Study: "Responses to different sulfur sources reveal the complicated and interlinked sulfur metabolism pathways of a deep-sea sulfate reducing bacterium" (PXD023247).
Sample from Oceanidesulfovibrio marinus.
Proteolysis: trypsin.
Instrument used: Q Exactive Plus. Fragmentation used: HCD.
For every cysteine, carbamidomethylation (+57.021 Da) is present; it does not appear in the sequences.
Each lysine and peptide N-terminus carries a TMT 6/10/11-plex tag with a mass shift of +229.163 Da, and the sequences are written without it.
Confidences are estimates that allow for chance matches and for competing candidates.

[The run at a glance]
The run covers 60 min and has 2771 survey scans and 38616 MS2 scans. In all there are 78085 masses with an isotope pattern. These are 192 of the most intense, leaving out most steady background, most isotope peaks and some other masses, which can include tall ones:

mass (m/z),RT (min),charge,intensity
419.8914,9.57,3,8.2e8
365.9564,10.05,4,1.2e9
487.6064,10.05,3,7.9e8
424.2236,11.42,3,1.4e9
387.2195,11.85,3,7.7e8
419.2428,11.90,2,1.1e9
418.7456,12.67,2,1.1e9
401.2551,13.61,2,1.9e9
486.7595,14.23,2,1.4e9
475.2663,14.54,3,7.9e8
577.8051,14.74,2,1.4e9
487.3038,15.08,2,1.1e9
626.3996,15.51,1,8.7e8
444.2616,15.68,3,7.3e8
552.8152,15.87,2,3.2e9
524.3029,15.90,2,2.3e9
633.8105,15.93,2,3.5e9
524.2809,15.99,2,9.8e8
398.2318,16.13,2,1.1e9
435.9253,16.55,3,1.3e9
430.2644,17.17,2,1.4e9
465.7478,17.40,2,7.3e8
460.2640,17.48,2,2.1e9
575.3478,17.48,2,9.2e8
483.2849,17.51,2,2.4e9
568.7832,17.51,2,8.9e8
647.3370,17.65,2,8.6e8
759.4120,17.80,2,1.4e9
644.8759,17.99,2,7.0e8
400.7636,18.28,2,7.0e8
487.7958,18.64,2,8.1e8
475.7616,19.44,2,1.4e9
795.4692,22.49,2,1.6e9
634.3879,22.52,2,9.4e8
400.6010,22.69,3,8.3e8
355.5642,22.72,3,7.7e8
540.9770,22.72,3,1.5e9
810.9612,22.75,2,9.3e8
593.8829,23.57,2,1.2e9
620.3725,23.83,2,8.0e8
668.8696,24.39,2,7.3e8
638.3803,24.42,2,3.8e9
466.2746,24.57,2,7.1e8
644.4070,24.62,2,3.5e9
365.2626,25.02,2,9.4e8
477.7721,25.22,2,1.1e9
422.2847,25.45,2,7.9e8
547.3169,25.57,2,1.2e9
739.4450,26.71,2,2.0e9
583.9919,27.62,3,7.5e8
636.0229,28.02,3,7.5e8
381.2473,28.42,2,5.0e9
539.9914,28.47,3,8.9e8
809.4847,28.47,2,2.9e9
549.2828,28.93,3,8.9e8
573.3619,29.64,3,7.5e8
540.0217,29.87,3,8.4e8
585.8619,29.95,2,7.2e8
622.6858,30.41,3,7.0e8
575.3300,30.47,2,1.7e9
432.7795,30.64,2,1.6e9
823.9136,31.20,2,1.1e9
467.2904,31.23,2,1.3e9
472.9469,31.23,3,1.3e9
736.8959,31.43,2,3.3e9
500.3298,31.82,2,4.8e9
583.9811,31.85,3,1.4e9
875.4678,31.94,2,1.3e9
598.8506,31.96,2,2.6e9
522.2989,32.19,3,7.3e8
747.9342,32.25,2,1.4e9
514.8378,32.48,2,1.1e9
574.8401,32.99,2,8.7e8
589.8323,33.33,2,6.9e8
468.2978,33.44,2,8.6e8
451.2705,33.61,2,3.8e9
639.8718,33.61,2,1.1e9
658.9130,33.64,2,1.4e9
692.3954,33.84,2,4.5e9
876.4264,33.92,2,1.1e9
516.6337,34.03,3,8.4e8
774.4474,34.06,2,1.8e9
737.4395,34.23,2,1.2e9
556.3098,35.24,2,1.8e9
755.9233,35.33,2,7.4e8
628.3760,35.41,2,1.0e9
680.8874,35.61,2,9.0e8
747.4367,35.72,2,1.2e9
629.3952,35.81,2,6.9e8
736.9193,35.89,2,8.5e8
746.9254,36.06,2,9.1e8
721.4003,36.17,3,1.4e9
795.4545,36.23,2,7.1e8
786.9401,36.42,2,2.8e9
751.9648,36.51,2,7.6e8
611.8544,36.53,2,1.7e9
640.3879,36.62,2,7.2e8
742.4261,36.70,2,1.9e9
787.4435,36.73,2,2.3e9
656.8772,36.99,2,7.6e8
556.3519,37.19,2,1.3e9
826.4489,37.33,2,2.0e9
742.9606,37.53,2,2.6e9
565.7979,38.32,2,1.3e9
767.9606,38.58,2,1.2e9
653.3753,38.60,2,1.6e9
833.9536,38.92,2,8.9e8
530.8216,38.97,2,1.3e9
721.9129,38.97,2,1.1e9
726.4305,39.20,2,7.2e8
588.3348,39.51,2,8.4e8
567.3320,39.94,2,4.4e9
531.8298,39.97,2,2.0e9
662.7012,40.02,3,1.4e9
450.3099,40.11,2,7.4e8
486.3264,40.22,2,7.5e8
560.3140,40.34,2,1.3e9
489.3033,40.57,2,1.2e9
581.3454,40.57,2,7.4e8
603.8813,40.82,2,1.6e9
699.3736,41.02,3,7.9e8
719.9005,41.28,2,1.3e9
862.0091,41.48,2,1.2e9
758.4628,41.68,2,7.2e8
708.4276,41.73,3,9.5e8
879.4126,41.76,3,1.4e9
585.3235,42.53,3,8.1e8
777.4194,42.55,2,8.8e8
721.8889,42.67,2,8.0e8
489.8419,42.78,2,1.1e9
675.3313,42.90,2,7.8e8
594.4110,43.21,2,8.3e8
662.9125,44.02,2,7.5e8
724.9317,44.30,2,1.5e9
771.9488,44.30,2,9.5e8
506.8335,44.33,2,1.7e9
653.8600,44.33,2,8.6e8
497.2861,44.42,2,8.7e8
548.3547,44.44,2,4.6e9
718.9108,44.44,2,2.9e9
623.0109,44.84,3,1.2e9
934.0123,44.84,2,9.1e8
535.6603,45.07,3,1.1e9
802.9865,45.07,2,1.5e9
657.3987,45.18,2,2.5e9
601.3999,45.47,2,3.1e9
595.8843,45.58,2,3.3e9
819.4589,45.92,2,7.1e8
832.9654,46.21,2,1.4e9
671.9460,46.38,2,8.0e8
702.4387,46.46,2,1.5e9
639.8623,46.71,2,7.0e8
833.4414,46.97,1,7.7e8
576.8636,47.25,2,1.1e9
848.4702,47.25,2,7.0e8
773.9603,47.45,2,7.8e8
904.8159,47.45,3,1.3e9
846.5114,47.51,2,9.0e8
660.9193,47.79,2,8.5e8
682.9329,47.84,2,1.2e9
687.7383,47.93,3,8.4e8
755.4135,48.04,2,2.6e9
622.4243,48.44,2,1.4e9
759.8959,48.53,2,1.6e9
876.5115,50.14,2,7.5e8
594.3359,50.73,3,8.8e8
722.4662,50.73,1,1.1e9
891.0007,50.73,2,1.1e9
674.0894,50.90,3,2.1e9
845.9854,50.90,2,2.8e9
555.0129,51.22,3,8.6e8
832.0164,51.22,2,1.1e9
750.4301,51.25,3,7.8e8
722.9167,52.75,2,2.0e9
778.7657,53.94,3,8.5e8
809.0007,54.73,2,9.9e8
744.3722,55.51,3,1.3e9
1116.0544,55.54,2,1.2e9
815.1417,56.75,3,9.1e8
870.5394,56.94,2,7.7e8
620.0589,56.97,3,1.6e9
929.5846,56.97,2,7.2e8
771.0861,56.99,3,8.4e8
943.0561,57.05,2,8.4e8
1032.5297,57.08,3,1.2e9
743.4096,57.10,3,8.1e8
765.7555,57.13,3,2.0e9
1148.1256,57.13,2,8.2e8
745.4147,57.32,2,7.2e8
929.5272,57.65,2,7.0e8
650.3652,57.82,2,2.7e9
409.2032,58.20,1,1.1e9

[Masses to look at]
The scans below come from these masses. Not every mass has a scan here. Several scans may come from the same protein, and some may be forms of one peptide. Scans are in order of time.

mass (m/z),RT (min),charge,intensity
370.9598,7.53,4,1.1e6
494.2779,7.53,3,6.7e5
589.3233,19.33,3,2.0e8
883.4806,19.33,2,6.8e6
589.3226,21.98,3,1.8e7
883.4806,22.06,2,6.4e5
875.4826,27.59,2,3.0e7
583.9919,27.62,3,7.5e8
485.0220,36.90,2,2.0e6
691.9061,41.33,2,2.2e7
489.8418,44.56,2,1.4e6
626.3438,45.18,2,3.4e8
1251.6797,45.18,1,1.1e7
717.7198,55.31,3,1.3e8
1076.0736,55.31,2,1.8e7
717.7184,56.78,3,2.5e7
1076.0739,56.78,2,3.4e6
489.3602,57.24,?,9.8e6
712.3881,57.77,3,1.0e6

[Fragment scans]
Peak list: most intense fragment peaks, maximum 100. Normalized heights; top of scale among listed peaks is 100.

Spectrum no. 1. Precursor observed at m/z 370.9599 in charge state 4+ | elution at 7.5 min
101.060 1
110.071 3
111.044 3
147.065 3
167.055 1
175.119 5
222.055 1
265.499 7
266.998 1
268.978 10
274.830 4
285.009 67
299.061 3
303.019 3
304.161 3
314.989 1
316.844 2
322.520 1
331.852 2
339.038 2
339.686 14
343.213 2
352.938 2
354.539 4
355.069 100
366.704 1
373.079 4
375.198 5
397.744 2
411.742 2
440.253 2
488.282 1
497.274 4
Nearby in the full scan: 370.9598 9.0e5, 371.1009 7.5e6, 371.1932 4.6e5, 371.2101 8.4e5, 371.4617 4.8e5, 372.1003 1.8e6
Interpreted peaks: 175.119 -> y1 | 304.161 -> y2 | 375.198 -> y3 | 488.282 -> y4 | 343.213 -> b4(2+) | 411.742 -> b5(2+) | 274.830 -> b5(3+) | 440.253 -> b6(2+) | 497.274 -> b7(2+) | 331.852 -> b7(3+) | 366.704 -> precursor-17(4+) | 110.071 -> imm. H
Candidates, best first:
1. REIGHGNLAER | 90%
Source protein: Polyribonucleotide nucleotidyltransferase (pnp, A0ABX6NLN8)

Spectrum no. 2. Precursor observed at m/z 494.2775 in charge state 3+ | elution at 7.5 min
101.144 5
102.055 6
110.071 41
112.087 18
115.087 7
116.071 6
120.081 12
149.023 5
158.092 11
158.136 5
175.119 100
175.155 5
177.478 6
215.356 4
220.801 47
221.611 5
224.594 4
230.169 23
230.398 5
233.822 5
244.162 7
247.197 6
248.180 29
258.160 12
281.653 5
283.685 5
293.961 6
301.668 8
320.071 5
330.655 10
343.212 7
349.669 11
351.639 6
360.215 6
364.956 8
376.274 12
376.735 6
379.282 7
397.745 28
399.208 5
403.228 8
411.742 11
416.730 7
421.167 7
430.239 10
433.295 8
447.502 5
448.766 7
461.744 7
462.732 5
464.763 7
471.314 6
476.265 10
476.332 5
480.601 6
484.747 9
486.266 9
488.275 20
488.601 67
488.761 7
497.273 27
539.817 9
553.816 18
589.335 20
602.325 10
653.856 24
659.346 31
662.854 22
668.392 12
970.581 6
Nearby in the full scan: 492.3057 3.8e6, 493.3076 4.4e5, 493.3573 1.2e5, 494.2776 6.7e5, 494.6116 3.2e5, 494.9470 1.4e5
The same neutral mass as scan 1, in a different charge state and at about the same time. Recurring here: that scan's b4(2+), b5(2+), b7(2+) and y1.
Interpreted peaks: 175.119 -> y1 | 602.325 -> y5 | 301.668 -> y5(2+) | 659.346 -> y6 | 258.160 -> b2(2+) | 343.212 -> b4(2+) | 411.742 -> b5(2+) | 497.273 -> b7(2+) | 553.816 -> b8(2+) | 589.335 -> b9(2+) | 653.856 -> b10(2+) | 158.092 -> y1-17 | 668.392 -> b4-17 | 403.228 -> b5-17(2+) | 488.761 -> b7-17(2+) | 488.601 -> precursor-17(3+) | 102.055 -> imm. E | 110.071 -> imm. H | 112.087 -> imm. R-17 | 230.169 -> whole tag
Candidates, best first:
1. REIGHGNLAER | 99%
Source protein: Polyribonucleotide nucleotidyltransferase (pnp, A0ABX6NLN8)

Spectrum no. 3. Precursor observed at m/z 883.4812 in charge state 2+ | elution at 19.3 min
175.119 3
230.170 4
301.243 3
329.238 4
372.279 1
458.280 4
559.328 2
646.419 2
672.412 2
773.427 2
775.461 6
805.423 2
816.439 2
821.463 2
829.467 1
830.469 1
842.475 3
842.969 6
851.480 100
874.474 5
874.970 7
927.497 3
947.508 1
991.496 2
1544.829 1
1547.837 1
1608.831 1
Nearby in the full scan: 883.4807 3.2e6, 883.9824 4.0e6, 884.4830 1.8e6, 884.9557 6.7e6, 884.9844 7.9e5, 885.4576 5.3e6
Interpreted peaks: 175.119 -> y1 | 646.419 -> y3 | 775.461 -> y4 | 947.508 -> y6 | 329.238 -> b1 | 458.280 -> b2 | 559.328 -> b3 | 672.412 -> b4 | 991.496 -> b7 | 927.497 -> b7-64 | 301.243 -> a1 | 851.480 -> precursor-64(2+) | 874.474 -> precursor-18(2+) | 874.970 -> precursor-17(2+) | 230.170 -> whole tag
Candidates, best first:
1. VETLM[Oxidation]GDENKR | 99%
Source protein: Polyribonucleotide nucleotidyltransferase (pnp, A0ABX6NLN8)

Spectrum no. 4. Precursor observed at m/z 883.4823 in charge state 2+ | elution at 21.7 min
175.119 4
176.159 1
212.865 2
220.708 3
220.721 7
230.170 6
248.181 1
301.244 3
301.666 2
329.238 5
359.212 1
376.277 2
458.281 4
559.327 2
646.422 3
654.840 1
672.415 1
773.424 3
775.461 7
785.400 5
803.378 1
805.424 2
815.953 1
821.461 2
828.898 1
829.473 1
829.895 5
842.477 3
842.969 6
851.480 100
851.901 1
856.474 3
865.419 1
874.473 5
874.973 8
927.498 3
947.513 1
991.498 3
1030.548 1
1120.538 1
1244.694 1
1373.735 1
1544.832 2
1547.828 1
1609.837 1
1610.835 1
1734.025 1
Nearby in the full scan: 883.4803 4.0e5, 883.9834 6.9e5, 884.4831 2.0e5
The same precursor as scan 3, but 2 min later. Shared peaks include that scan's b2, b3, b4, b7, y1, y3, y4 and y6.
Interpreted peaks: 175.119 -> y1 | 646.422 -> y3 | 775.461 -> y4 | 947.513 -> y6 | 654.840 -> y9(2+) | 329.238 -> b1 | 458.281 -> b2 | 559.327 -> b3 | 672.415 -> b4 | 991.498 -> b7 | 1120.538 -> b8 | 1030.548 -> y7-64 | 927.498 -> b7-64 | 301.244 -> a1 | 851.480 -> precursor-64(2+) | 874.473 -> precursor-18(2+) | 874.973 -> precursor-17(2+) | 230.170 -> whole tag
Candidates, best first:
1. VETLM[Oxidation]GDENKR | 99%
Source protein: Polyribonucleotide nucleotidyltransferase (pnp, A0ABX6NLN8)

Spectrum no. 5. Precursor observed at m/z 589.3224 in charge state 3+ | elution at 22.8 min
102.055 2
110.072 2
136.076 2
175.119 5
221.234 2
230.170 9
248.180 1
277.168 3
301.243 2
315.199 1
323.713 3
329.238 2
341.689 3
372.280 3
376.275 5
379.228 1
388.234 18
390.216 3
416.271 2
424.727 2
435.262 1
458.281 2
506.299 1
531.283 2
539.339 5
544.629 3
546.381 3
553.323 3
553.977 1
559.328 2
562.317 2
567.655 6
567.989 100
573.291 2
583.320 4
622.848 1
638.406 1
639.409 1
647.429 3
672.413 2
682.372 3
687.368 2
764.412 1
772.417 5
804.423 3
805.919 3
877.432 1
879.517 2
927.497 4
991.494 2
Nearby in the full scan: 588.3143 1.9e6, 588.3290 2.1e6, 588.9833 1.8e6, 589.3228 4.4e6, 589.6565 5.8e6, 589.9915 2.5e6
Same neutral mass as scan 3, in a different charge state, but 4 min later. Recurring here: scan 3's b1, b2, b3, b4, b7 and y1.
Interpreted peaks: 175.119 -> y1 | 323.713 -> y3(2+) | 388.234 -> y4(2+) | 329.238 -> b1 | 458.281 -> b2 | 559.328 -> b3 | 672.413 -> b4 | 991.494 -> b7 | 315.199 -> y3-17(2+) | 379.228 -> y4-18(2+) | 927.497 -> b7-64 | 301.243 -> a1 | 567.989 -> precursor-64(3+) | 583.320 -> precursor-18(3+) | 102.055 -> imm. E | 230.170 -> whole tag
Candidates, best first:
1. VETLM[Oxidation]GDENKR | 99%
Source protein: Polyribonucleotide nucleotidyltransferase (pnp, A0ABX6NLN8)

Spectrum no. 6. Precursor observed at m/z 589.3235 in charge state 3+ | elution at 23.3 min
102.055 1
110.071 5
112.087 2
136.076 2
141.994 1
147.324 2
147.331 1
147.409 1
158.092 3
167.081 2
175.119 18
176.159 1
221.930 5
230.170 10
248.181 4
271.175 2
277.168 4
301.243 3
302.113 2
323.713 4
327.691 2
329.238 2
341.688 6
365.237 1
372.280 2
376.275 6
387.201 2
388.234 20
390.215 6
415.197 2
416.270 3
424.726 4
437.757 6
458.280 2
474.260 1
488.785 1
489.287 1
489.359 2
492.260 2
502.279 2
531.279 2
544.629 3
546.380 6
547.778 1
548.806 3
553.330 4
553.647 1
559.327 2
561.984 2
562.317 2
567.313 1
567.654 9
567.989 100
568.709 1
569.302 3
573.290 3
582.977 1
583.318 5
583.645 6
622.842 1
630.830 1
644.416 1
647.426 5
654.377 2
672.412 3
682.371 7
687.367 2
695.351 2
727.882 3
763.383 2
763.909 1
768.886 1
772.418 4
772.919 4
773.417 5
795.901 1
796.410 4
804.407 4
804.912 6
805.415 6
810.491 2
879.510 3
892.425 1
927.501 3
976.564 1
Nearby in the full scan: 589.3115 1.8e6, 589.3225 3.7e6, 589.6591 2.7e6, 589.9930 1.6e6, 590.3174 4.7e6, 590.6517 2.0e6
The same neutral mass as scan 3, at another charge, but 4 min later. The peaks in common include scan 3's b1, b2, b3, b4 and y1.
Interpreted peaks: 175.119 -> y1 | 323.713 -> y3(2+) | 388.234 -> y4(2+) | 474.260 -> y6(2+) | 547.778 -> y7(2+) | 329.238 -> b1 | 458.280 -> b2 | 559.327 -> b3 | 672.412 -> b4 | 158.092 -> y1-17 | 927.501 -> b7-64 | 301.243 -> a1 | 644.416 -> a4 | 567.989 -> precursor-64(3+) | 583.318 -> precursor-18(3+) | 583.645 -> precursor-17(3+) | 102.055 -> imm. E | 112.087 -> imm. R-17 | 230.170 -> whole tag
Candidates, best first:
1. VETLM[Oxidation]GDENKR | 99%
Source protein: Polyribonucleotide nucleotidyltransferase (pnp, A0ABX6NLN8)

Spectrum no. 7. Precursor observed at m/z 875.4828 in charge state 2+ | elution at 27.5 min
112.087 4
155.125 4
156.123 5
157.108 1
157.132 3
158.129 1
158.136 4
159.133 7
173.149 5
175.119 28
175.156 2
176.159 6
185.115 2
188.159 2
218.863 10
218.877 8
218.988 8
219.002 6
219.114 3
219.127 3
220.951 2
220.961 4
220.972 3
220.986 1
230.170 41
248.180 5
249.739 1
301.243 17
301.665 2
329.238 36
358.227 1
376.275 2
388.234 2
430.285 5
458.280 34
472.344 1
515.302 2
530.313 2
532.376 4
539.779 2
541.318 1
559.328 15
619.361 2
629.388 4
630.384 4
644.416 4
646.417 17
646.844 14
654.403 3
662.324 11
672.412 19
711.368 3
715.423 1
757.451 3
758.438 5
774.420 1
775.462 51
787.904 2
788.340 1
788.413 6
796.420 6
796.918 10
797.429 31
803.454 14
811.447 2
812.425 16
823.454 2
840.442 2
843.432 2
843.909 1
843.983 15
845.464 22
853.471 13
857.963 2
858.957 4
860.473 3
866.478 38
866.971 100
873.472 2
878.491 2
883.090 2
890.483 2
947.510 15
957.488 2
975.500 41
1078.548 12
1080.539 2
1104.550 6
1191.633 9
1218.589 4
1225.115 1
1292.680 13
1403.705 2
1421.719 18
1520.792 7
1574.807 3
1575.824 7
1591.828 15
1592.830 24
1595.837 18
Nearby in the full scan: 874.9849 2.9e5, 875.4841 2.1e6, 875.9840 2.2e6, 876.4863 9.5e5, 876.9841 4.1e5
Relative to scan 5, the neutral mass is about 15.99 Da lighter. Recurring here: scan 5's b1, b2, b3, b4 and y1. Moved by the same mass: that scan's b7 to 975.500.
Interpreted peaks: 175.119 -> y1 | 532.376 -> y2 | 646.417 -> y3 | 775.462 -> y4 | 890.483 -> y5 | 947.510 -> y6 | 1078.548 -> y7 | 539.779 -> y7(2+) | 1191.633 -> y8 | 1292.680 -> y9 | 646.844 -> y9(2+) | 1421.719 -> y10 | 711.368 -> y10(2+) | 329.238 -> b1 | 458.280 -> b2 | 559.328 -> b3 | 672.412 -> b4 | 803.454 -> b5 | 860.473 -> b6 | 975.500 -> b7 | 1104.550 -> b8 | 1218.589 -> b9 | 157.108 -> y1-18 | 629.388 -> y3-17 | 757.451 -> y4-18 | 758.438 -> y4-17 | 1403.705 -> y10-18 | 541.318 -> b3-18 | 654.403 -> b4-18 | 957.488 -> b7-18 | 301.243 -> a1 | 430.285 -> a2 | 644.416 -> a4 | 866.478 -> precursor-18(2+) | 866.971 -> precursor-17(2+) | 112.087 -> imm. R-17 | 230.170 -> whole tag
Candidates, best first:
1. VETLMGDENKR | 99%
Source protein: Polyribonucleotide nucleotidyltransferase (pnp, A0ABX6NLN8)

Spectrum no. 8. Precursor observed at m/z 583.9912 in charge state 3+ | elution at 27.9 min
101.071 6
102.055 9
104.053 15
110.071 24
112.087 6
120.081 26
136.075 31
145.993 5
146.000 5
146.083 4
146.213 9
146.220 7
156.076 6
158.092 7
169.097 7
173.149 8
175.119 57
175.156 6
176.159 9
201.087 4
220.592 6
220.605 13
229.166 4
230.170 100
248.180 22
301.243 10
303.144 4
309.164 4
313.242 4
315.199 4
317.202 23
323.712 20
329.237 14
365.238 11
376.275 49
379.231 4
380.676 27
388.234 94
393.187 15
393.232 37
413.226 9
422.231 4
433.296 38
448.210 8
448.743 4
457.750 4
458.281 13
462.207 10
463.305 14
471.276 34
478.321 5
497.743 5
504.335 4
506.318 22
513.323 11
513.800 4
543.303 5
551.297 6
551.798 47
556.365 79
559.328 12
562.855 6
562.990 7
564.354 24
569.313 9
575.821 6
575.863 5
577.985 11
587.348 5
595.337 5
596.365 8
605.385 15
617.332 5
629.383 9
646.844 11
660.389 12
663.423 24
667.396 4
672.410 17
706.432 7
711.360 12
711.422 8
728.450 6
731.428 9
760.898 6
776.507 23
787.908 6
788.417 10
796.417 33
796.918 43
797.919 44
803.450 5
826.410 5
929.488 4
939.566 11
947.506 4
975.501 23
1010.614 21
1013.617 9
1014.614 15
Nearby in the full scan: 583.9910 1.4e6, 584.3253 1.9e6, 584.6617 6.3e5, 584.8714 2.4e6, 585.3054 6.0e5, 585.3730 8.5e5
Same neutral mass as scan 7, at another charge and at about the same time. Recurring here: scan 7's b3, b4, b5, b7, y1, y6, y9(2+) and y10(2+).
Interpreted peaks: 175.119 -> y1 | 323.712 -> y3(2+) | 388.234 -> y4(2+) | 947.506 -> y6 | 646.844 -> y9(2+) | 711.360 -> y10(2+) | 329.237 -> b1 | 458.281 -> b2 | 559.328 -> b3 | 672.410 -> b4 | 803.450 -> b5 | 975.501 -> b7 | 788.417 -> b10(2+) | 158.092 -> y1-17 | 315.199 -> y3-17(2+) | 379.231 -> y4-18(2+) | 929.488 -> y6-18 | 301.243 -> a1 | 577.985 -> precursor-18(3+) | 102.055 -> imm. E | 104.053 -> imm. M | 112.087 -> imm. R-17 | 230.170 -> whole tag
Candidates, best first:
1. VETLMGDENKR | 99%
Source protein: Polyribonucleotide nucleotidyltransferase (pnp, A0ABX6NLN8)

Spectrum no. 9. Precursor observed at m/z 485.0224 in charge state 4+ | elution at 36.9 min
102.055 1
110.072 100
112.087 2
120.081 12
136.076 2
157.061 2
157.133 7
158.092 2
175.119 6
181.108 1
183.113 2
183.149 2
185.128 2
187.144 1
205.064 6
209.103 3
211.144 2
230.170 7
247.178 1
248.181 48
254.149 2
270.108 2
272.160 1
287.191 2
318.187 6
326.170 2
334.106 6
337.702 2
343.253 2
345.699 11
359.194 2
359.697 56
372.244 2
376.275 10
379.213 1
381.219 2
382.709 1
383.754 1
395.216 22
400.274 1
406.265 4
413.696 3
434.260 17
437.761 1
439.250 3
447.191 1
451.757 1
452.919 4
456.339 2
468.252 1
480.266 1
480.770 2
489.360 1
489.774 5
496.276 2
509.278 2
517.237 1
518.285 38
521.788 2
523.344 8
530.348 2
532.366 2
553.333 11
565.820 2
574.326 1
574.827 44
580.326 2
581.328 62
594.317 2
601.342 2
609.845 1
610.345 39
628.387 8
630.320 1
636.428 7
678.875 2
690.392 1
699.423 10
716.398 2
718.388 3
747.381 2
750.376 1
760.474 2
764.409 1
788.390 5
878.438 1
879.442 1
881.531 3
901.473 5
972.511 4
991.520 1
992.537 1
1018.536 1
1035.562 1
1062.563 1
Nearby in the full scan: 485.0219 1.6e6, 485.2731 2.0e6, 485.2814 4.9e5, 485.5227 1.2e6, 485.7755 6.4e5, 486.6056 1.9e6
Interpreted peaks: none made
Candidates, best first: no confident match

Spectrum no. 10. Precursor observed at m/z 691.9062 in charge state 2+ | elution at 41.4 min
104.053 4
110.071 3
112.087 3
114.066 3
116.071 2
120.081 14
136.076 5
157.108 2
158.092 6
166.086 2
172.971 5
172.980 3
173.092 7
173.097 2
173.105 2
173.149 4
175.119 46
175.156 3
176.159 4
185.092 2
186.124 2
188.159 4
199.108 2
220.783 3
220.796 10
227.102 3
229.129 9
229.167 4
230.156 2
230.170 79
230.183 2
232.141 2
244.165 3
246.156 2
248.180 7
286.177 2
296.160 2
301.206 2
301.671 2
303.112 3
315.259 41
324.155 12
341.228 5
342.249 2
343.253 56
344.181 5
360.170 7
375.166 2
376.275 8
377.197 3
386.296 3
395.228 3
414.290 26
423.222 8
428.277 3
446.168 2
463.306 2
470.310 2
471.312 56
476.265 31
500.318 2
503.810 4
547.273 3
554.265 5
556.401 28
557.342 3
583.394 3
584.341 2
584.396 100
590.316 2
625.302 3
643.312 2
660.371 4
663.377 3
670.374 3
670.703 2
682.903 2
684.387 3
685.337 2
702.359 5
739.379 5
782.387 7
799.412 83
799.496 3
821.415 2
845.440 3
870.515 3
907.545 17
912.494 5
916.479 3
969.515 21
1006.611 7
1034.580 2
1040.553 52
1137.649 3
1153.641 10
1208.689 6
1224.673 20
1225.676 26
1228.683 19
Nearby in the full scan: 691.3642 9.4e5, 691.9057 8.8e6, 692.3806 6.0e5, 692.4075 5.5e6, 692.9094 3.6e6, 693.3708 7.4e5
Interpreted peaks: 175.119 -> y1 | 246.156 -> y2 | 377.197 -> y3 | 476.265 -> y4 | 702.359 -> y6 | 799.412 -> y7 | 912.494 -> y8 | 969.515 -> y9 | 1040.553 -> y10 | 343.253 -> b1 | 414.290 -> b2 | 471.312 -> b3 | 584.396 -> b4 | 907.545 -> b7 | 1006.611 -> b8 | 1137.649 -> b9 | 1208.689 -> b10 | 157.108 -> y1-18 | 158.092 -> y1-17 | 229.129 -> y2-17 | 360.170 -> y3-17 | 685.337 -> y6-17 | 782.387 -> y7-17 | 315.259 -> a1 | 386.296 -> a2 | 556.401 -> a4 | 682.903 -> precursor-18(2+) | 199.108 -> int(PE-28) | 227.102 -> int(PE) | 324.155 -> int(PPE) | 423.222 -> int(PPEV) | 554.265 -> int(PPEVM) | 625.302 -> int(PPEVMA) | 104.053 -> imm. M | 112.087 -> imm. R-17 | 230.170 -> whole tag
Candidates, best first:
1. IAGIPPEVMAR | 99%
Source protein: Polyribonucleotide nucleotidyltransferase (pnp, A0ABX6NLN8)

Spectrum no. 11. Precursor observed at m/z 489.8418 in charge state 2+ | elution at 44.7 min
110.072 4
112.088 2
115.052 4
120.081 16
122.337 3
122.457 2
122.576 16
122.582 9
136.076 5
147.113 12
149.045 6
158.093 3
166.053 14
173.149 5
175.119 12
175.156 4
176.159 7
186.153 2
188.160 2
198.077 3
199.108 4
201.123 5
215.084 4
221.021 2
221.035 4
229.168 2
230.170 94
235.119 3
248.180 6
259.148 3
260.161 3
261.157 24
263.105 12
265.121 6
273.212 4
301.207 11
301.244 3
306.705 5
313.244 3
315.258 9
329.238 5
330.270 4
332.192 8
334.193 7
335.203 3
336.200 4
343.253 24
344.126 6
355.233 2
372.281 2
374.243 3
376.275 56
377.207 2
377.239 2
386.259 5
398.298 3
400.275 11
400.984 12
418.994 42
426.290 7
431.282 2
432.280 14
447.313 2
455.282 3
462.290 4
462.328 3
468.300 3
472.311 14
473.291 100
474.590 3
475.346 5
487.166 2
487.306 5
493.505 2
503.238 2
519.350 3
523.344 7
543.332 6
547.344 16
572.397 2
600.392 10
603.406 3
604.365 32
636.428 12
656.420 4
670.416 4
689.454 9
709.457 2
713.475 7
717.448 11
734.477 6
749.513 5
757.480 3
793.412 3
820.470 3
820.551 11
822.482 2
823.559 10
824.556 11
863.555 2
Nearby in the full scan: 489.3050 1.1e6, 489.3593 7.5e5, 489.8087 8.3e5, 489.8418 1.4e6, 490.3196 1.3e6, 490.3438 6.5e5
Interpreted peaks: none made
Candidates, best first: no confident match

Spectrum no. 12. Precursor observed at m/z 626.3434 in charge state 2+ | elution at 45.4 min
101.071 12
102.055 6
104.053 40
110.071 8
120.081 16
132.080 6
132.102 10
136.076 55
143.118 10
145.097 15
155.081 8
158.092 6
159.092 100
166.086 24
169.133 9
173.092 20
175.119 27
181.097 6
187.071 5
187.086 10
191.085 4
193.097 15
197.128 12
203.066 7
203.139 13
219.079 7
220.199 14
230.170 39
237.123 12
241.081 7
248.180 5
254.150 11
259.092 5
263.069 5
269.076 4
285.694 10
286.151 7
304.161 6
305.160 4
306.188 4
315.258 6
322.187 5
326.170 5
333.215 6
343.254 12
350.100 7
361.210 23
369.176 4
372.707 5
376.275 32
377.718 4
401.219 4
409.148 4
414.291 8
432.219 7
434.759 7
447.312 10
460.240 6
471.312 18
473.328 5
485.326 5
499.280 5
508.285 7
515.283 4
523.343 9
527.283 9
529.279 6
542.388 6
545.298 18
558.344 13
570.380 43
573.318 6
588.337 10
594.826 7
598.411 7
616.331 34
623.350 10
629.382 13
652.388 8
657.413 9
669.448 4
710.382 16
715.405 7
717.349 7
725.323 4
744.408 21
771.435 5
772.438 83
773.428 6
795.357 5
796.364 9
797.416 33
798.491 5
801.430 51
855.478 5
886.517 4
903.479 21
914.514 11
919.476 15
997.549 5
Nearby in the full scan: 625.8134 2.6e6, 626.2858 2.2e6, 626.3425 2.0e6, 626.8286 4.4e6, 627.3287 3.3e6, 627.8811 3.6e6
Interpreted peaks: 166.086 -> y1 | 237.123 -> y2 | 343.254 -> b1 | 414.291 -> b2 | 471.312 -> b3 | 558.344 -> b4 | 629.382 -> b5 | 744.408 -> b6 | 801.430 -> b7 | 914.514 -> b8 | 997.549 -> b9-18 | 315.258 -> a1 | 886.517 -> a8 | 120.081 -> imm. F | 230.170 -> whole tag
Candidates, best first:
1. IAGSADGITAF | 99%
Source protein: Polyribonucleotide nucleotidyltransferase (pnp, A0ABX6NLN8)

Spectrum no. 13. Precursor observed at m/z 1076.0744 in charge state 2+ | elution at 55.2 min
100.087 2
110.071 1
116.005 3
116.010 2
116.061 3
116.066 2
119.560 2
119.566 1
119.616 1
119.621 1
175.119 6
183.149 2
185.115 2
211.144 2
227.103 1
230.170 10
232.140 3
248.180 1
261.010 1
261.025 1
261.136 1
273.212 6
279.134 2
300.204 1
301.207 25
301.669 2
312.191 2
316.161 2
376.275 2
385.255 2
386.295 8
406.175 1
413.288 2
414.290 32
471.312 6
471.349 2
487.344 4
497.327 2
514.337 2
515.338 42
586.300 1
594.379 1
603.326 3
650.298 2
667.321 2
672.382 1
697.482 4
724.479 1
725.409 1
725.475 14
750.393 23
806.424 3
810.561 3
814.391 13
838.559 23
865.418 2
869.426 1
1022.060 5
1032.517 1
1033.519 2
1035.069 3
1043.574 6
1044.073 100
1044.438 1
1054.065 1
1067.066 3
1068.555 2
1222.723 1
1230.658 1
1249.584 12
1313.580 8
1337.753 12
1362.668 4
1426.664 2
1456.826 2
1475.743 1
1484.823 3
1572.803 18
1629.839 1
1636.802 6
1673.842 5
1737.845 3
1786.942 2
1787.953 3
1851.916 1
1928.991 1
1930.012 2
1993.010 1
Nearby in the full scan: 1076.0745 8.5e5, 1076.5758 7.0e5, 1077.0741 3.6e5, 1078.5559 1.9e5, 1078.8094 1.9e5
Interpreted peaks: 175.119 -> y1 | 667.321 -> y5 | 814.391 -> y6 | 1313.580 -> y11 | 1426.664 -> y12 | 1636.802 -> y14 | 1737.845 -> y15 | 869.426 -> y15(2+) | 301.207 -> b1 | 414.290 -> b2 | 515.338 -> b3 | 725.475 -> b5 | 838.559 -> b6 | 1222.723 -> b10 | 1337.753 -> b11 | 1484.823 -> b12 | 406.175 -> y3-17 | 603.326 -> y5-64 | 650.298 -> y5-17 | 750.393 -> y6-64 | 865.418 -> y7-64 | 1249.584 -> y11-64 | 1362.668 -> y12-64 | 1475.743 -> y13-64 | 1572.803 -> y14-64 | 1673.842 -> y15-64 | 1786.942 -> y16-64 | 497.327 -> b3-18 | 594.379 -> b4-18 | 273.212 -> a1 | 386.295 -> a2 | 487.344 -> a3 | 697.482 -> a5 | 810.561 -> a6 | 1456.826 -> a12 | 1044.073 -> precursor-64(2+) | 1067.066 -> precursor-18(2+) | 183.149 -> int(PI-28) | 211.144 -> int(PI) | 312.191 -> int(ITP) | 230.170 -> whole tag | 1787.953 -> y16-64 M+1
Candidates, best first:
1. AITPILPSAEDFPFTM[Oxidation]R | 99%
Source protein: Polyribonucleotide nucleotidyltransferase (pnp, A0ABX6NLN8)

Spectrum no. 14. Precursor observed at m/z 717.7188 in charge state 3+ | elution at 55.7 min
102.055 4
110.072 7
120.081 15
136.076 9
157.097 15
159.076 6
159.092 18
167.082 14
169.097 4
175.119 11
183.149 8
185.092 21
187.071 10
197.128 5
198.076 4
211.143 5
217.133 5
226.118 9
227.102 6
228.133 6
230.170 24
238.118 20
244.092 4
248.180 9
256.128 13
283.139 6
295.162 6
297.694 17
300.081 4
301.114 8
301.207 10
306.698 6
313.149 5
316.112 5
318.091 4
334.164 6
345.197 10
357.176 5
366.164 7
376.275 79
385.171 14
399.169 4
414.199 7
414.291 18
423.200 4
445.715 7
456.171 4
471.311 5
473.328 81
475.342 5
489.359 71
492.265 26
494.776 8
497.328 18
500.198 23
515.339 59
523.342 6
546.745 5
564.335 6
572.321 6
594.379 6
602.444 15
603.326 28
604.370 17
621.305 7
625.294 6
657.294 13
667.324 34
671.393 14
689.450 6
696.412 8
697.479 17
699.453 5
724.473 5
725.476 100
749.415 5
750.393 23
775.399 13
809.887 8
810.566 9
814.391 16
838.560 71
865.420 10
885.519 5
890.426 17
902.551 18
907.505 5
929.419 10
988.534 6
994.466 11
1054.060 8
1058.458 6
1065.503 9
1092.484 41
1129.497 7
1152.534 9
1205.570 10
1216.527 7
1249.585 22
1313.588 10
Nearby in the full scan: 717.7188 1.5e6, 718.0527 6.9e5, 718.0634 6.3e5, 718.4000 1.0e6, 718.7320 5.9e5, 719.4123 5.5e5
Same neutral mass as scan 13, in a different charge state. Shared peaks include scan 13's b2, b3, b5, b6, y1, y5, y6 and y11.
Interpreted peaks: 175.119 -> y1 | 423.200 -> y3 | 667.324 -> y5 | 334.164 -> y5(2+) | 814.391 -> y6 | 929.419 -> y7 | 1058.458 -> y8 | 1129.497 -> y9 | 1216.527 -> y10 | 1313.588 -> y11 | 657.294 -> y11(2+) | 301.207 -> b1 | 414.291 -> b2 | 515.339 -> b3 | 725.476 -> b5 | 838.560 -> b6 | 603.326 -> y5-64 | 750.393 -> y6-64 | 865.420 -> y7-64 | 994.466 -> y8-64 | 1065.503 -> y9-64 | 1152.534 -> y10-64 | 1249.585 -> y11-64 | 625.294 -> y11-64(2+) | 497.328 -> b3-18 | 594.379 -> b4-18 | 697.479 -> a5 | 810.566 -> a6 | 238.118 -> int(PSA-18) | 256.128 -> int(PSA) | 316.112 -> int(AED) | 385.171 -> int(PSAE) | 500.198 -> int(PSAED) | 102.055 -> imm. E | 120.081 -> imm. F | 230.170 -> whole tag
Candidates, best first:
1. AITPILPSAEDFPFTM[Oxidation]R | 99%
Source protein: Polyribonucleotide nucleotidyltransferase (pnp, A0ABX6NLN8)

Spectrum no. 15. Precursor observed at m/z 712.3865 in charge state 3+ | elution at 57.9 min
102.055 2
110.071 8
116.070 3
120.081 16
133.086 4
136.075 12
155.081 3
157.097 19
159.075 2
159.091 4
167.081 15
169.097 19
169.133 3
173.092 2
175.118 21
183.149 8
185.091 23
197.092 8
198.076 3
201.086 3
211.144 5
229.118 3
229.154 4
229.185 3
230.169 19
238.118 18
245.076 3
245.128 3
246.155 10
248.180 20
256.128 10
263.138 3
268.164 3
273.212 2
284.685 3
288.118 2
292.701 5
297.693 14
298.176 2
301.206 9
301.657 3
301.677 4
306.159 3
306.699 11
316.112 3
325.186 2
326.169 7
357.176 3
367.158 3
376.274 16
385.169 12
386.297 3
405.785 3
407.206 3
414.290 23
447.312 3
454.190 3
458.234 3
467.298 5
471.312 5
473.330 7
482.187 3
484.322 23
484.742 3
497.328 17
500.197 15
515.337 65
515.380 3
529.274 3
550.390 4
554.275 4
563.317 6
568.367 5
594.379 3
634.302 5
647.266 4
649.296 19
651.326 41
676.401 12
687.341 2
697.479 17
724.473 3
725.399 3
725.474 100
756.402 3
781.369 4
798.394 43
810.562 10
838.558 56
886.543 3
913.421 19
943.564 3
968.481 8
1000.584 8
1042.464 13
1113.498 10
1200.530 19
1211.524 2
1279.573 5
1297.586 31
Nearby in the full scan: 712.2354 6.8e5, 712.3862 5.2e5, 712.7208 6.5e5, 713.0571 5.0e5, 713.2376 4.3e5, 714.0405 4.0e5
Compared with scan 13, the neutral mass is about 16.00 Da lighter. The peaks in common include scan 13's b1, b2, b3, b5, b6 and y1. Shifted by that mass: that scan's y5 to 651.326, y6 to 798.394, y11 to 1297.586.
Interpreted peaks: 175.118 -> y1 | 306.159 -> y2 | 407.206 -> y3 | 554.275 -> y4 | 651.326 -> y5 | 326.169 -> y5(2+) | 798.394 -> y6 | 913.421 -> y7 | 1042.464 -> y8 | 1113.498 -> y9 | 1200.530 -> y10 | 1297.586 -> y11 | 649.296 -> y11(2+) | 301.206 -> b1 | 414.290 -> b2 | 515.337 -> b3 | 725.474 -> b5 | 838.558 -> b6 | 634.302 -> y5-17 | 781.369 -> y6-17 | 1279.573 -> y11-18 | 497.328 -> b3-18 | 594.379 -> b4-18 | 273.212 -> a1 | 386.297 -> a2 | 697.479 -> a5 | 810.562 -> a6 | 157.097 -> int(PS-28) | 159.075 -> int(SA) | 167.081 -> int(PS-18) | 173.092 -> int(AE-28) | 183.149 -> int(PI-28) | 185.091 -> int(PS) | 201.086 -> int(AE) | 211.144 -> int(PI) | 238.118 -> int(PSA-18) | 245.076 -> int(ED) | 245.128 -> int(FP) | 256.128 -> int(PSA) | 288.118 -> int(SAE) | 298.176 -> int(LPS) | 316.112 -> int(AED) | 385.169 -> int(PSAE) | 500.197 -> int(PSAED) | 647.266 -> int(PSAEDF) | 102.055 -> imm. E | 120.081 -> imm. F | 230.169 -> whole tag
Candidates, best first:
1. AITPILPSAEDFPFTMR | 99%
Source protein: Polyribonucleotide nucleotidyltransferase (pnp, A0ABX6NLN8)

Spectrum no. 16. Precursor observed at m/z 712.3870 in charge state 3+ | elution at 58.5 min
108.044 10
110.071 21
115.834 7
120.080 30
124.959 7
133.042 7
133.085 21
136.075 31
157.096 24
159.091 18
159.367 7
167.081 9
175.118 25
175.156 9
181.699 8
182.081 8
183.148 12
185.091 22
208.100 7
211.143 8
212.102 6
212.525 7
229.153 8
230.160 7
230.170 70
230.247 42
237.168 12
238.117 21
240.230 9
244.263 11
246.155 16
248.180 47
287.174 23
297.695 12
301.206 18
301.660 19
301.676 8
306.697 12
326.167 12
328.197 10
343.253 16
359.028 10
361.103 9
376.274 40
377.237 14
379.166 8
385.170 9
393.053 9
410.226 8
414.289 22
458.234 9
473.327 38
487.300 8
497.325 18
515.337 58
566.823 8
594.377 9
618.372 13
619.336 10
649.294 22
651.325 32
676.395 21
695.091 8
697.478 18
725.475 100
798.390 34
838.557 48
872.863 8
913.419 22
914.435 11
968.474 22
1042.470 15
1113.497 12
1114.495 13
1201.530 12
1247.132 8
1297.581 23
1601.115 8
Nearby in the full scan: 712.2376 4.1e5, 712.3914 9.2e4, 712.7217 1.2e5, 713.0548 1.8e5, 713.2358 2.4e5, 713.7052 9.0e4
Same precursor as scan 15. Shared peaks include scan 15's y5, y5(2+), y6, y7, y8, y9, y11 and y11(2+).
Interpreted peaks: 175.118 -> y1 | 651.325 -> y5 | 326.167 -> y5(2+) | 798.390 -> y6 | 913.419 -> y7 | 1042.470 -> y8 | 1113.497 -> y9 | 1297.581 -> y11 | 649.294 -> y11(2+) | 301.206 -> b1 | 414.289 -> b2 | 515.337 -> b3 | 725.475 -> b5 | 838.557 -> b6 | 497.325 -> b3-18 | 594.377 -> b4-18 | 697.478 -> a5 | 385.170 -> int(PSAE) | 120.080 -> imm. F | 230.170 -> whole tag | 1114.495 -> y9 M+1
Candidates, best first:
1. AITPILPSAEDFPFTMR | 99%
Source protein: Polyribonucleotide nucleotidyltransferase (pnp, A0ABX6NLN8)

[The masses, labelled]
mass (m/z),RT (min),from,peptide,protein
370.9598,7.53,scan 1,REIGHGNLAER,pnp
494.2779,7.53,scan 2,REIGHGNLAER,pnp
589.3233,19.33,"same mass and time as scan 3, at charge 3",VETLM[Oxidation]GDENKR,pnp
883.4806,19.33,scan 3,VETLM[Oxidation]GDENKR,pnp
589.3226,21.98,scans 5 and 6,VETLM[Oxidation]GDENKR,pnp
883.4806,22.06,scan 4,VETLM[Oxidation]GDENKR,pnp
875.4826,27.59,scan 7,VETLMGDENKR,pnp
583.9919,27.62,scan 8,VETLMGDENKR,pnp
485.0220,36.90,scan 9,unlabelled,-
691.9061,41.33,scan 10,IAGIPPEVMAR,pnp
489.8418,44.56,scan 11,unlabelled,-
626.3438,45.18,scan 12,IAGSADGITAF,pnp
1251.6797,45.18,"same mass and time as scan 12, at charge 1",IAGSADGITAF,pnp
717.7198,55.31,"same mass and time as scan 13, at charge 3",AITPILPSAEDFPFTM[Oxidation]R,pnp
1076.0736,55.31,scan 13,AITPILPSAEDFPFTM[Oxidation]R,pnp
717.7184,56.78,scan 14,AITPILPSAEDFPFTM[Oxidation]R,pnp
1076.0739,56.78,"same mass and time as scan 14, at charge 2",AITPILPSAEDFPFTM[Oxidation]R,pnp
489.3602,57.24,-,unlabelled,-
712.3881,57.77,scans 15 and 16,AITPILPSAEDFPFTMR,pnp

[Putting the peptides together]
- Scans 1, 2, 3, 4, 5, 6, 7, 8, 10, 12, 13, 14, 15 and 16: 5 peptides of Polyribonucleotide nucleotidyltransferase (pnp, A0ABX6NLN8). These scans cover residues 372-382, 405-432, 501-511 and 517-527 of its 757 residues.